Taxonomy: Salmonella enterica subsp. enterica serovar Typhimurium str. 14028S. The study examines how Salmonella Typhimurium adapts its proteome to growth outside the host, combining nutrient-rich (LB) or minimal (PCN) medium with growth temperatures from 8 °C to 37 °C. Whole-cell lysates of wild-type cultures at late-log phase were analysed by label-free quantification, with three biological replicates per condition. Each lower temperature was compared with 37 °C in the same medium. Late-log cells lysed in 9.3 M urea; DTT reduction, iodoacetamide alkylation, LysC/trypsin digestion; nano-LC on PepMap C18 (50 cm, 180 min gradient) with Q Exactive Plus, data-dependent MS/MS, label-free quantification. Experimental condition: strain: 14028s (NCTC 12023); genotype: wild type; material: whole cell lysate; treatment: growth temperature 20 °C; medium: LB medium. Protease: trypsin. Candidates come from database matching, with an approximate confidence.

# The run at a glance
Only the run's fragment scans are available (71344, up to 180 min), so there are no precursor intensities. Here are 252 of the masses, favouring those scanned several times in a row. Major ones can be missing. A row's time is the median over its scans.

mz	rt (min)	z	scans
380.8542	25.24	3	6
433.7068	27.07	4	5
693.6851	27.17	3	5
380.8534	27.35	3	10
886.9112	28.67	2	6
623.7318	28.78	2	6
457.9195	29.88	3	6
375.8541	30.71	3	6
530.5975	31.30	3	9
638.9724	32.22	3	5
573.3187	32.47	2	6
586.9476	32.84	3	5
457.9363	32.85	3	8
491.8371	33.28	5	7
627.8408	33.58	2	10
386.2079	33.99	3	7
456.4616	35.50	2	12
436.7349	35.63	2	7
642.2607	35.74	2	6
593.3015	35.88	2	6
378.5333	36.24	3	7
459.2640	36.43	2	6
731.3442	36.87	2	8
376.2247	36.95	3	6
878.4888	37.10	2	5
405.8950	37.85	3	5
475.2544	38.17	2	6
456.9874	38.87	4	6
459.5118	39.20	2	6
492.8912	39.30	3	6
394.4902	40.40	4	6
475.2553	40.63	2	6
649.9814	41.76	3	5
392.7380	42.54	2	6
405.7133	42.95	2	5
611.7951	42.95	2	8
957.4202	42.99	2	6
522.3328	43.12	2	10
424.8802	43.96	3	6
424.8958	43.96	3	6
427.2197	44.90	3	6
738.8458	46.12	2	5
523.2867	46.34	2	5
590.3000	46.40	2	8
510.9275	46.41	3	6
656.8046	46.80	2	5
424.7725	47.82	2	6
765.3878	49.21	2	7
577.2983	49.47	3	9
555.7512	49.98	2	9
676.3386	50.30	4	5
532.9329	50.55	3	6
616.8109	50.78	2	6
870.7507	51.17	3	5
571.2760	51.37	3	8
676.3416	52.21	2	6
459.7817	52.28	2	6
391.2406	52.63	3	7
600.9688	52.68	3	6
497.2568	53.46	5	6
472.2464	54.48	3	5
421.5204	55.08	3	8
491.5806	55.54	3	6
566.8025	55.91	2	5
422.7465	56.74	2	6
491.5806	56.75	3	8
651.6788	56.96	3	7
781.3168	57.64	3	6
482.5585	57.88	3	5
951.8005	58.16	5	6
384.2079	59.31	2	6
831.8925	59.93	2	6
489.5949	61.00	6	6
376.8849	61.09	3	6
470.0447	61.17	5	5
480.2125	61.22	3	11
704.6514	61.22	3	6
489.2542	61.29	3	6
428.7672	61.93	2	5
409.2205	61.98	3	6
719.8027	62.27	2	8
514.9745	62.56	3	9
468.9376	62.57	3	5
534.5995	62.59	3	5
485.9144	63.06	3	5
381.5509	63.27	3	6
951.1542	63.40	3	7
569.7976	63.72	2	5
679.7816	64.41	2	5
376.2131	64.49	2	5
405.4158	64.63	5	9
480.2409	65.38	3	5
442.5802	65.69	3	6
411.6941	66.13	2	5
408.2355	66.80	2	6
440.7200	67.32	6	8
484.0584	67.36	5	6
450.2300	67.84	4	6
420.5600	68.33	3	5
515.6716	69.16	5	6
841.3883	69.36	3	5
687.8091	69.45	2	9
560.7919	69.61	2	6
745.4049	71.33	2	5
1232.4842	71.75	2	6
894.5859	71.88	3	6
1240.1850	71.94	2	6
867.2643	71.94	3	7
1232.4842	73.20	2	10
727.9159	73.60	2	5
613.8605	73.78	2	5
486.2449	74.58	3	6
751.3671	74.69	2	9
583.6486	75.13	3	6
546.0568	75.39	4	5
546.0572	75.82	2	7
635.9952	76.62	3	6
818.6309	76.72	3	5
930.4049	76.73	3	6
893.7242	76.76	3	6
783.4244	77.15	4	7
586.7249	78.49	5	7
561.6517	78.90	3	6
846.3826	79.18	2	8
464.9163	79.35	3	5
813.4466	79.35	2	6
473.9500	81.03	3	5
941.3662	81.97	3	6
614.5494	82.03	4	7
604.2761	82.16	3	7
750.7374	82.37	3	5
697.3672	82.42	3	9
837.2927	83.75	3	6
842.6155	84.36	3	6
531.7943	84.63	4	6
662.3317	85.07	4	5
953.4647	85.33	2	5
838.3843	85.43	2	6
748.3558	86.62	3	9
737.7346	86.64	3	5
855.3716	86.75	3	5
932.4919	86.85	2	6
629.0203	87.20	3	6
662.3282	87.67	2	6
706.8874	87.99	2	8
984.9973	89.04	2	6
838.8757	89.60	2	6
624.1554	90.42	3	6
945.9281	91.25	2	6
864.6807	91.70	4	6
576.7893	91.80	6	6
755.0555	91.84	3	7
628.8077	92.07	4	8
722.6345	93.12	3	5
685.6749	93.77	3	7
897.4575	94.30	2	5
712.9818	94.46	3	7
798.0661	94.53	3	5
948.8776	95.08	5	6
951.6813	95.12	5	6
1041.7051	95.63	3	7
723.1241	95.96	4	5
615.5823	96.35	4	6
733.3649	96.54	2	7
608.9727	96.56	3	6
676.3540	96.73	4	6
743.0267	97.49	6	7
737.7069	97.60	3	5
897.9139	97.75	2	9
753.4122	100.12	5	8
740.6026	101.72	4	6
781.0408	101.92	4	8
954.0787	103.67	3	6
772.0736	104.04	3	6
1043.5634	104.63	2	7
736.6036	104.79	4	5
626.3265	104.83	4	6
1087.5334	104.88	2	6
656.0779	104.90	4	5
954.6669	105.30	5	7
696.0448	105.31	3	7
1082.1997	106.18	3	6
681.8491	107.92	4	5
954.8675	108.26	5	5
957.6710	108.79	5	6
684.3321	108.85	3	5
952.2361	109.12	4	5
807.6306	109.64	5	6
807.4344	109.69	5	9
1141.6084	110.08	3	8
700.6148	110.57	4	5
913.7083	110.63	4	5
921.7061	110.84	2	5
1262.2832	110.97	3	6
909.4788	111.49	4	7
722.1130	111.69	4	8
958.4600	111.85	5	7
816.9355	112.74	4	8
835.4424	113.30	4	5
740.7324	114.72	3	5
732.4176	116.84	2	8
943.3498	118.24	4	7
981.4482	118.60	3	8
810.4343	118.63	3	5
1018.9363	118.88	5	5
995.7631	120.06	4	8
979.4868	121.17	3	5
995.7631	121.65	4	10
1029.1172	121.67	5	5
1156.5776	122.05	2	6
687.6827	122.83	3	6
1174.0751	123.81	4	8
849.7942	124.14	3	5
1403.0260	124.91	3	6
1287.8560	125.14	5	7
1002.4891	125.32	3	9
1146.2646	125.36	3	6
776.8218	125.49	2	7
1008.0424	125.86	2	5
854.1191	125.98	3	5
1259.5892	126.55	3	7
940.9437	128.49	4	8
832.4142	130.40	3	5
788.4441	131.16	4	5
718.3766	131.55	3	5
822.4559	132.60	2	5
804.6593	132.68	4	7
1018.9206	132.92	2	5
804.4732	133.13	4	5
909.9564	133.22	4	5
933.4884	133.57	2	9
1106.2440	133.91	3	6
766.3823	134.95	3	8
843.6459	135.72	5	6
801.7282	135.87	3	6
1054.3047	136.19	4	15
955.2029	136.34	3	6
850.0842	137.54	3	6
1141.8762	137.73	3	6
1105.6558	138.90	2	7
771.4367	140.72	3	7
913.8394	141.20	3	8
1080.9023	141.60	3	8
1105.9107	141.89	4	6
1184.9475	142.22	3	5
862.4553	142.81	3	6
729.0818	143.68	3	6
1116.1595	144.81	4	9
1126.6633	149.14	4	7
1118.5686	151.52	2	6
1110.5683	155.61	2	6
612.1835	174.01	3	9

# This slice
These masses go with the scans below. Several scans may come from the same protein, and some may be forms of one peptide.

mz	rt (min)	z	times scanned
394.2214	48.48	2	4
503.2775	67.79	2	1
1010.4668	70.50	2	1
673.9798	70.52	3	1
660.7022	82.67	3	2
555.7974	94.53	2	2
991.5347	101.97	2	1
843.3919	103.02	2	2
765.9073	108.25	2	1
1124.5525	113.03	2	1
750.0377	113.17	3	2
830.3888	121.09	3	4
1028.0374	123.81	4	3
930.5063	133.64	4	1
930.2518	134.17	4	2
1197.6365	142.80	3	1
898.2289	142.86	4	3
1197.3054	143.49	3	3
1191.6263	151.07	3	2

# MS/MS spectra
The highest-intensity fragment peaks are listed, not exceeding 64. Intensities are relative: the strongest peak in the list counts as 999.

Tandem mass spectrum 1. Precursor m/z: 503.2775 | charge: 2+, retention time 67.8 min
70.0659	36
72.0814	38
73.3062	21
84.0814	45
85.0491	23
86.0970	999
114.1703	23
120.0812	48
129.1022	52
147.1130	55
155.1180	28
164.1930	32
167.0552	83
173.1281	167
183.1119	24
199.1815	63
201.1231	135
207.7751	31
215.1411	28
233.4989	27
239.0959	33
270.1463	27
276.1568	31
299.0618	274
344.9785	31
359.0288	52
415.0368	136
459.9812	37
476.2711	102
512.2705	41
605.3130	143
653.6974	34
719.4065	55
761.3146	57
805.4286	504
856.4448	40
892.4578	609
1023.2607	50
What it could be:
* ISSLESLEK, 0.99
Protein: Transcription modulator YdgT (ydgT, Q7CQK5)
Peak labels: 86.10 is L/I immonium, 892.46 is y8, 805.43 is y7, 173.13 is a2, 605.31 is y5, 201.12 is b2, 476.27 is y4, 147.11 is y1, 129.10 is y1-18, 84.08 is K-17 immonium, 512.27 is b5-18, 276.16 is y2, 270.15 is b3-18, 183.11 is b2-18

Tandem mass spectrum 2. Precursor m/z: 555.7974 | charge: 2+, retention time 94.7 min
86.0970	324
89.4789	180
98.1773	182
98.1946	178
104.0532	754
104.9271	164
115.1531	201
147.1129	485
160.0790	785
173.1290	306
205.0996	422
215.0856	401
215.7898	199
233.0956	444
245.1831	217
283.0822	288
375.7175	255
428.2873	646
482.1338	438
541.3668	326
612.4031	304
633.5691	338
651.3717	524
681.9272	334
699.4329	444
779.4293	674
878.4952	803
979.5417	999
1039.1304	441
What it could be:
* MTVQDYLLK, 0.99
Protein: Transcription modulator YdgT (ydgT, Q7CQK5)
Peak labels: 979.54 is y8, 878.50 is y7, 104.05 is M immonium, 779.43 is y6, 651.37 is y5, 147.11 is y1, 233.10 is b2, 205.10 is a2, 215.09 is b2-18, 86.10 is L/I immonium

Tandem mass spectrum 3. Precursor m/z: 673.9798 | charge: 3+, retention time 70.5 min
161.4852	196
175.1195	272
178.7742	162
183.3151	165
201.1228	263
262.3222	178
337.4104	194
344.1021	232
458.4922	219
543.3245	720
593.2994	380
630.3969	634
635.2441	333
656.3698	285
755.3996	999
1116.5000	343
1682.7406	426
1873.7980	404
What it could be:
* QSGC(cam)TTVAVSC(cam)NPDSPIAR, 0.90
Protein: N-acetylmuramic acid 6-phosphate etherase (murQ, Q8ZN25)
Peak labels: 755.40 is y7, 543.32 is y5, 1116.50 is y10, 635.24 is b6, 175.12 is y1, 201.12 is int. TV

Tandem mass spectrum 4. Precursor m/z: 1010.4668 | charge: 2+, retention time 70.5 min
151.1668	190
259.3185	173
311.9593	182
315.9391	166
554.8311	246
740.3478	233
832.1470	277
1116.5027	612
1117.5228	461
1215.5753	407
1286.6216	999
What it could be:
* QSGC(cam)TTVAVSC(cam)NPDSPIAR, 0.60
Protein: N-acetylmuramic acid 6-phosphate etherase (murQ, Q8ZN25), if the peptide is right
Peak labels: 1286.62 is y12, 1116.50 is y10, 1215.58 is y11

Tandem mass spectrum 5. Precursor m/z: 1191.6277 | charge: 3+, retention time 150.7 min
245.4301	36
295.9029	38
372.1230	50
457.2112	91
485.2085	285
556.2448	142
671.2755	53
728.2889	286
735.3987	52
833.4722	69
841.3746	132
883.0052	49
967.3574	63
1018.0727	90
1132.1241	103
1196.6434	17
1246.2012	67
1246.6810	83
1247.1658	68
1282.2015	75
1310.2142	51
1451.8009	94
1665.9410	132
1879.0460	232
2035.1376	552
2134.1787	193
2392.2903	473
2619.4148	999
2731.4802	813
What it could be:
* C(pyrocam)DLIADGIIGAVEEVGVNVPVVVRLEGNNAELGAK, 0.40
Protein: Succinate--CoA ligase [ADP-forming] subunit beta (sucC, P66869), if the peptide is right
Peak labels: 2619.41 is y26, 2035.14 is y20, 2392.29 is y23, 728.29 is b7, 485.21 is b4, 1879.05 is y18, 2134.18 is y21, 556.24 is b5, 1665.94 is y16, 841.37 is b8, 1132.12 is y22^2+, 1451.80 is y29^2+, 457.21 is a4, 1018.07 is y20^2+, 833.47 is y16^2+, 1246.20 is y24^2+, 671.28 is b6, 735.40 is y14^2+, 1310.21 is y26^2+, 372.12 is b3, 883.01 is y17^2+, 1196.64 is y23^2+

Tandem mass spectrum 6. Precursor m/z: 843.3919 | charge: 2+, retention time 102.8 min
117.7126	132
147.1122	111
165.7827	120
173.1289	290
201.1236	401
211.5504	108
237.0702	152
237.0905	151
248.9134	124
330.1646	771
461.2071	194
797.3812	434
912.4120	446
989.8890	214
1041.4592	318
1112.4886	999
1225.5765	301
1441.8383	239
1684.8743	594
What it could be: none found

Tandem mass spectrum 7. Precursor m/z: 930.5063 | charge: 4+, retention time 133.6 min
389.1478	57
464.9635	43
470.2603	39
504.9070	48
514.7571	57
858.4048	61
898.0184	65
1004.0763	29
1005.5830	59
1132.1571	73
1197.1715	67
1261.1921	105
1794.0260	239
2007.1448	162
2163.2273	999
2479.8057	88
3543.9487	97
What it could be:
* C(cam)DLIADGIIGAVEEVGVNVPVVVRLEGNNAELGAKK isolated at M+1, 0.60
Protein: Succinate--CoA ligase [ADP-forming] subunit beta (sucC, P66869), if the peptide is right
Peak labels: 2163.23 is y21, 1794.03 is y17, 2007.14 is y19, 858.40 is b8, 389.15 is b3, 1004.08 is y19^2+

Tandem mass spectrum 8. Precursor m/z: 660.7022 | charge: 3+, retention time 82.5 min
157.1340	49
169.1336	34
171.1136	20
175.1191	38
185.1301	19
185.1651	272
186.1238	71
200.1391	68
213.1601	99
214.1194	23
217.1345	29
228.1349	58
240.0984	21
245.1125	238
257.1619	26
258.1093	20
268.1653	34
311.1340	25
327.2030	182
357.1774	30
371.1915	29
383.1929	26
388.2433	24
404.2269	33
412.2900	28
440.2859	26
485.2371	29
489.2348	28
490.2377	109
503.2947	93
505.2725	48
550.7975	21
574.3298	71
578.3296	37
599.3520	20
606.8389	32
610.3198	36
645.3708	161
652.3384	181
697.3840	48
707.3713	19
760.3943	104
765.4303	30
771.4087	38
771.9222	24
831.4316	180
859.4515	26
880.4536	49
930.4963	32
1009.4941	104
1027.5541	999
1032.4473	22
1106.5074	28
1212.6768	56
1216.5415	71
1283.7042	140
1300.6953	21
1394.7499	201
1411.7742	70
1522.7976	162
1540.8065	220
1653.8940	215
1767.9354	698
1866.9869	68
What it could be:
* LVNLEQAGKPVADAASLQR, 0.99
Protein: Outer membrane protein assembly factor BamC (nlpB, A0A0F6B4P2)
Peak labels: 1027.55 is y10, 1767.94 is y17, 185.17 is a2, 1540.81 is y15, 1653.89 is y16, 1394.75 is y14-17, 327.20 is b3, 831.43 is y8, 1522.80 is y15-18, 645.37 is y6, 1283.70 is y13, 760.39 is y7, 213.16 is b2, 503.29 is y4, 574.33 is y5, 186.12 is int. GK, 1411.77 is y14, 1866.99 is y18, 200.14 is int. NL-28, 228.13 is int. NL, 1212.68 is y12, 505.27 is y10-18^2+, 697.38 is b6, 175.12 is y1, 578.33 is y11^2+, 268.17 is int. PVA, 606.84 is y12^2+, 930.50 is y9, 357.18 is int. NLE, 485.24 is int. NLEQ, 371.19 is int. LEQ, 412.29 is a4, 440.29 is b4, 257.16 is int. AGK, 383.19 is int. PVAD, 214.12 is int. VN, 240.10 is int. EQ-18, 258.11 is int. EQ, 171.11 is int. VA

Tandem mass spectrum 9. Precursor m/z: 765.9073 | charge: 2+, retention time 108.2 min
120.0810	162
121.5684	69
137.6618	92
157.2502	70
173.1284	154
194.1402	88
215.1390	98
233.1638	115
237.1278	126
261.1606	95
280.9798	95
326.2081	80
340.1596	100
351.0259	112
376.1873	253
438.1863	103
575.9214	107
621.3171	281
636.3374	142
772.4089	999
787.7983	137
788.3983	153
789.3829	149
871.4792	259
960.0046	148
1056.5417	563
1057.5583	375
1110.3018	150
What it could be:
* LFDVGQVPQSVWR, 0.90
Protein: Transcription modulator YdgT (ydgT, Q7CQK5)
Peak labels: 772.41 is y6, 871.48 is y7, 376.19 is b3, 120.08 is F immonium, 233.16 is a2, 261.16 is b2

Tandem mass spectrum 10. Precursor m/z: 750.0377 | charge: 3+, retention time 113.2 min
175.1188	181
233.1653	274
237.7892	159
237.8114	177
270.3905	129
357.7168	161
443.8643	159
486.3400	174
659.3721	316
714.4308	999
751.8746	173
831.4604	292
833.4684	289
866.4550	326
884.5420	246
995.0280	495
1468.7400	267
What it could be:
* SAATMDVQSAADDTGLPMLVVR, 0.60
Protein: Outer membrane protein assembly factor BamC (nlpB, A0A0F6B4P2), if the peptide is right
Peak labels: 714.43 is y6, 884.54 is y8, 175.12 is y1, 486.34 is y4, 357.72 is y6^2+

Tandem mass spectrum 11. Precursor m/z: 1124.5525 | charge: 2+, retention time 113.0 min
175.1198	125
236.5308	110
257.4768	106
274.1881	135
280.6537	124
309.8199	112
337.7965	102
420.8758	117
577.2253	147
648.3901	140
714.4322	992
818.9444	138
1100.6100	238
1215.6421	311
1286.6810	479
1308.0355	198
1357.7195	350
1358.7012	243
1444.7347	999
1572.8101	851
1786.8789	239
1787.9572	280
What it could be:
* SAATMDVQSAADDTGLPMLVVR, 0.99
Protein: Outer membrane protein assembly factor BamC (nlpB, A0A0F6B4P2)
Peak labels: 1444.73 is y14, 714.43 is y6, 1572.81 is y15, 1286.68 is y12, 1357.72 is y13, 1215.64 is y11, 1786.88 is y17, 1100.61 is y10, 577.23 is b6, 274.19 is y2, 175.12 is y1

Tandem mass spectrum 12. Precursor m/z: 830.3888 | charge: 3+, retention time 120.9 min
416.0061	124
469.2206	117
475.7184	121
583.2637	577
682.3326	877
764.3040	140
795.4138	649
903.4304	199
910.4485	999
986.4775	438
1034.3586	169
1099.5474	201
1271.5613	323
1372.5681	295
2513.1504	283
What it could be:
* LFDHLNYTLTDDMDIVNMYR, 0.90
Protein: Transcription modulator YdgT (ydgT, Q7CQK5)
Peak labels: 910.45 is y7, 682.33 is y5, 795.41 is y6, 583.26 is y4, 986.48 is b8-18, 1372.57 is y11, 1099.55 is b9-18, 903.43 is b7, 469.22 is y3

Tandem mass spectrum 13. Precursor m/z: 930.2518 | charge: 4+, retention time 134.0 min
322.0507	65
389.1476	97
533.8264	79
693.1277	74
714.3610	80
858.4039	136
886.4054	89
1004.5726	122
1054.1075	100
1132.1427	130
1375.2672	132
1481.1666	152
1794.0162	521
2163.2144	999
What it could be:
* C(cam)DLIADGIIGAVEEVGVNVPVVVRLEGNNAELGAKK, 0.60
Protein: Succinate--CoA ligase [ADP-forming] subunit beta (sucC, P66869), if the peptide is right
Peak labels: 2163.21 is y21, 1794.02 is y17, 858.40 is b8, 389.15 is b3

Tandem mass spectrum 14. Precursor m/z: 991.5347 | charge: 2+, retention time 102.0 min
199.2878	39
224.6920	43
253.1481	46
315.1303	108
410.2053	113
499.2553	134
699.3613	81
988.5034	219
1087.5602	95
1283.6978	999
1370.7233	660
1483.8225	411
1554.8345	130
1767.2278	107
What it could be:
* EANIAISPVVGPEALTGSTR, 0.90
Protein: N-acetylmuramic acid 6-phosphate etherase (murQ, Q8ZN25)
Peak labels: 1283.70 is y13, 1370.72 is y14, 1483.82 is y15, 988.50 is y10, 499.26 is b5, 1554.83 is y16, 410.21 is b4-18, 315.13 is b3, 1087.56 is y11, 699.36 is b7

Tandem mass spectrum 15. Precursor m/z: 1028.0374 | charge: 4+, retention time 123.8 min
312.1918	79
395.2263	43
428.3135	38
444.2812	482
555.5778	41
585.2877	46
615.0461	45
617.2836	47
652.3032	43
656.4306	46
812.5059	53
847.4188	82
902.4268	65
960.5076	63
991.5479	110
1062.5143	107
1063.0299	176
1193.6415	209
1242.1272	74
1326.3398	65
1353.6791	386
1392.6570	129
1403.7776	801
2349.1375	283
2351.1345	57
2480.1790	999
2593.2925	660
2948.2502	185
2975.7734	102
What it could be:
* RQVSGDESYLDAAPLAELHAPAGMILPITTGDYVIPVTK, 0.90
Protein: Outer membrane protein assembly factor BamC (nlpB, A0A0F6B4P2)
Peak labels: 2480.18 is b24, 1403.78 is y13, 2593.29 is b25, 444.28 is y4, 1353.68 is b26^2+, 2349.14 is b23, 1193.64 is y11, 1392.66 is b13, 991.55 is y9, 1062.51 is b20^2+, 312.19 is int. PIT, 617.28 is b11-17^2+, 585.29 is int. PITTGD, 656.43 is y6, 652.30 is b12-18^2+

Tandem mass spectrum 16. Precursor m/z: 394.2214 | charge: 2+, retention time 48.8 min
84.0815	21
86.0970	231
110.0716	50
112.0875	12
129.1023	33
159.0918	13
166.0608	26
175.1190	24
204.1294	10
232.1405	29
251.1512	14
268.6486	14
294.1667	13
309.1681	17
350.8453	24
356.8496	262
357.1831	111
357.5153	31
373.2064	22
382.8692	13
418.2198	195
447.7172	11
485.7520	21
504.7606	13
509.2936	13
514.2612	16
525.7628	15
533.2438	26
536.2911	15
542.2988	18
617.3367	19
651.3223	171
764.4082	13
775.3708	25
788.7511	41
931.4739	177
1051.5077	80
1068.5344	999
What it could be: none found
A peptide near this m/z would explain some peaks: IHRLEDWGR [z=3] - 175.12 is y1, 232.14 is y2, 251.15 is b2, 418.22 is y3, 533.24 is y4, 764.41 is b6, 775.37 is y6, 931.47 is y7, 1068.53 is y8

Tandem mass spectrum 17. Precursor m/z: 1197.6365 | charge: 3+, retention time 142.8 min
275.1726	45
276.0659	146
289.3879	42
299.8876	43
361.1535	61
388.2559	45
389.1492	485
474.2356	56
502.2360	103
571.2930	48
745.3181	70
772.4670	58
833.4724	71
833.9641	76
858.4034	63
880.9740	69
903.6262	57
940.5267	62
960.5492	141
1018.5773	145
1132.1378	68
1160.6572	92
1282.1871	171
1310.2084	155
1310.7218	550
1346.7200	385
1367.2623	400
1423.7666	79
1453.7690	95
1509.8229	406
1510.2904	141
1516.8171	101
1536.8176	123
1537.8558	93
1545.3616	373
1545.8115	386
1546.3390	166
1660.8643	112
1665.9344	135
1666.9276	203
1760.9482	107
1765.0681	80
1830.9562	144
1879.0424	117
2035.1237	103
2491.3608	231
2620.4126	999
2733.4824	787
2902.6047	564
What it could be:
* C(cam)DLIADGIIGAVEEVGVNVPVVVRLEGN(deam)NAELGAK, 0.30
* C(cam)DLIADGIIGAVEEVGVNVPVVVRLEGNN(deam)AELGAK, 0.25
* C(cam)DLIADGIIGAVEEVGVN(deam)VPVVVRLEGNNAELGAK, 0.25
Too few site-determining ions to place the modification firmly.
Protein: Succinate--CoA ligase [ADP-forming] subunit beta (sucC, P66869), if the peptide is right
Peak labels (best match): 2620.41 is y26, 2733.48 is y27, 1310.72 is y26^2+, 389.15 is b3, 1509.82 is y30^2+, 1367.26 is y27^2+, 1666.93 is y16, 1282.19 is y25^2+, 276.07 is b2, 1018.58 is y20^2+, 1536.82 is y31-17^2+, 502.24 is b4, 1453.77 is y14-17, 1423.77 is y28^2+, 833.96 is y16^2+, 745.32 is b7, 858.40 is b8, 940.53 is y18^2+, 361.15 is a3, 388.26 is y4, 275.17 is y3

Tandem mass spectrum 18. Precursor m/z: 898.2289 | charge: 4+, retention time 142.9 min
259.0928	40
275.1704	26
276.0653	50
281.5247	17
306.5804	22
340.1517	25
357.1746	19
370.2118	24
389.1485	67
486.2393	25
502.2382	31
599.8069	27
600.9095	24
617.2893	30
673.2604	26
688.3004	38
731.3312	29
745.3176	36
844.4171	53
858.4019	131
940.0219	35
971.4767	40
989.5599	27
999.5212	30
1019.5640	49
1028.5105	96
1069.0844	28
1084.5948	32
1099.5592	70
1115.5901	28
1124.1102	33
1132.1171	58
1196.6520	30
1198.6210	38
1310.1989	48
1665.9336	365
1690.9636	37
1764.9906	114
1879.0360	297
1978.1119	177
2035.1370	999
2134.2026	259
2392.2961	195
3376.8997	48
What it could be:
* C(cam)DLIADGIIGAVEEVGVNVPVVVRLEGNNAELGAK, 0.99
Protein: Succinate--CoA ligase [ADP-forming] subunit beta (sucC, P66869)
Peak labels: 2035.14 is y20, 1665.93 is y16, 1879.04 is y18, 2134.20 is y21, 2392.30 is y23, 1978.11 is y19, 858.40 is b8, 1764.99 is y17, 1028.51 is b10, 1099.56 is b11, 389.15 is b3, 1132.12 is y22^2+, 276.07 is b2, 1310.20 is y26^2+, 259.09 is int. EE, 971.48 is b9, 1198.62 is b12, 688.30 is b6, 745.32 is b7, 940.02 is y18^2+, 502.24 is b4, 1196.65 is y23^2+, 1115.59 is y11, 989.56 is y19^2+, 275.17 is y3, 370.21 is int. VGVN, 357.17 is int. IADG

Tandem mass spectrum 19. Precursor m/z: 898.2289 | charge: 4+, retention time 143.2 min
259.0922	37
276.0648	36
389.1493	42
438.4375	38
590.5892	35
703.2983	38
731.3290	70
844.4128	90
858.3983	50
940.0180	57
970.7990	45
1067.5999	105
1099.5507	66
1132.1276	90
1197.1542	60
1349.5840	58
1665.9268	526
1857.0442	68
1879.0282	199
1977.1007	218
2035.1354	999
Same precursor as scan 18 and at about the same time. Shared peaks include that scan's b3, b8, b11, y16, y18, y18^2+, y20 and y22^2+.
What it could be:
* C(cam)DLIADGIIGAVEEVGVNVPVVVRLEGNNAELGAK, 0.90
Protein: Succinate--CoA ligase [ADP-forming] subunit beta (sucC, P66869)
Peak labels: 2035.14 is y20, 1665.93 is y16, 1879.03 is y18, 1067.60 is y21^2+, 1132.13 is y22^2+, 1099.55 is b11, 940.02 is y18^2+, 858.40 is b8, 389.15 is b3, 259.09 is int. EE, 276.06 is b2

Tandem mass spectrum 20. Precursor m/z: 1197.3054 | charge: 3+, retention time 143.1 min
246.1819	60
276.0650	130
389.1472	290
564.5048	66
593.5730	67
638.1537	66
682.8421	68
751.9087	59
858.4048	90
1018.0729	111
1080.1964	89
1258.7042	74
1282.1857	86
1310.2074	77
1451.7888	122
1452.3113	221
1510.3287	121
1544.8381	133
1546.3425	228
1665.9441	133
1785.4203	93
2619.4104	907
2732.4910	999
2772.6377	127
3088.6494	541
The same neutral mass as scan 18, in a different charge state and at about the same time. Recurring here: scan 18's b2, b3, b8, y16 and y26^2+.
What it could be:
* C(cam)DLIADGIIGAVEEVGVNVPVVVRLEGNNAELGAK, 0.60
Protein: Succinate--CoA ligase [ADP-forming] subunit beta (sucC, P66869), if the peptide is right
Peak labels: 2732.49 is y27, 2619.41 is y26, 3088.65 is y31, 389.15 is b3, 1665.94 is y16, 1544.84 is y31^2+, 276.07 is b2, 1451.79 is y29^2+, 1018.07 is y20^2+, 858.40 is b8, 1310.21 is y26^2+

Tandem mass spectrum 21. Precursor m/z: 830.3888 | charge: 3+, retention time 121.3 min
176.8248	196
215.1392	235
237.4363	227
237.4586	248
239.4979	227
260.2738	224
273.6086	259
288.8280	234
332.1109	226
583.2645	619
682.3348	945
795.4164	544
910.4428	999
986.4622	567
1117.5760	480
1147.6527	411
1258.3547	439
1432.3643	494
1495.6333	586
The same precursor as scan 12 and at about the same time. Shared peaks include scan 12's y4, y5, y6 and y7.
What it could be:
* LFDHLNYTLTDDMDIVNMYR, 0.90
Protein: Transcription modulator YdgT (ydgT, Q7CQK5)
Peak labels: 910.44 is y7, 682.33 is y5, 583.26 is y4, 986.46 is b8-18, 795.42 is y6, 215.14 is int. TL, 332.11 is int. TDD

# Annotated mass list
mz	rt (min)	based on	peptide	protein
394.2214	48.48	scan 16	unlabelled	-
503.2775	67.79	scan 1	ISSLESLEK	ydgT
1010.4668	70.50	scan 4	QSGC(cam)TTVAVSC(cam)NPDSPIAR (uncertain)	murQ, if the peptide is right
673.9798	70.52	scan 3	QSGC(cam)TTVAVSC(cam)NPDSPIAR	murQ
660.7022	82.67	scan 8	LVNLEQAGKPVADAASLQR	nlpB
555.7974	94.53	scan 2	MTVQDYLLK	ydgT
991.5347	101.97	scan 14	EANIAISPVVGPEALTGSTR	murQ
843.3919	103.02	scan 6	unlabelled	-
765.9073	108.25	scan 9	LFDVGQVPQSVWR	ydgT
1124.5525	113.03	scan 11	SAATMDVQSAADDTGLPMLVVR	nlpB
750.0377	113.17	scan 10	SAATMDVQSAADDTGLPMLVVR (uncertain)	nlpB, if the peptide is right
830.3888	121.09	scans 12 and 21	LFDHLNYTLTDDMDIVNMYR	ydgT
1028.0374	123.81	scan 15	RQVSGDESYLDAAPLAELHAPAGMILPITTGDYVIPVTK	nlpB
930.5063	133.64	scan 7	C(cam)DLIADGIIGAVEEVGVNVPVVVRLEGNNAELGAKK isolated at M+1 (uncertain)	sucC, if the peptide is right
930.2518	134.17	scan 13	C(cam)DLIADGIIGAVEEVGVNVPVVVRLEGNNAELGAKK (uncertain)	sucC, if the peptide is right
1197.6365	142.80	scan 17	C(cam)DLIADGIIGAVEEVGVNVPVVVRLEGN(deam)NAELGAK (only a guess)	sucC, if the peptide is right
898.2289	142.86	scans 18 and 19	C(cam)DLIADGIIGAVEEVGVNVPVVVRLEGNNAELGAK	sucC
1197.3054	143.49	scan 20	C(cam)DLIADGIIGAVEEVGVNVPVVVRLEGNNAELGAK (uncertain)	sucC, if the peptide is right
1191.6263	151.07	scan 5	C(pyrocam)DLIADGIIGAVEEVGVNVPVVVRLEGNNAELGAK (only a guess)	sucC, if the peptide is right

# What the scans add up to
- Scans 1, 2, 9, 12 and 21: 4 peptides of Transcription modulator YdgT (ydgT, Q7CQK5). These scans cover residues 1-9, 13-41 and 56-68 of its 71 residues.
- Scans 3 and 14: 2 peptides of N-acetylmuramic acid 6-phosphate etherase (murQ, Q8ZN25). These scans cover residues 156-194 of its 297 residues. Scan 4 may belong here too.
- Scans 8, 11 and 15: 3 peptides of Outer membrane protein assembly factor BamC (nlpB, A0A0F6B4P2). These scans cover residues 33-71, 178-196 and 224-245 of its 344 residues. Scan 10 may belong here too.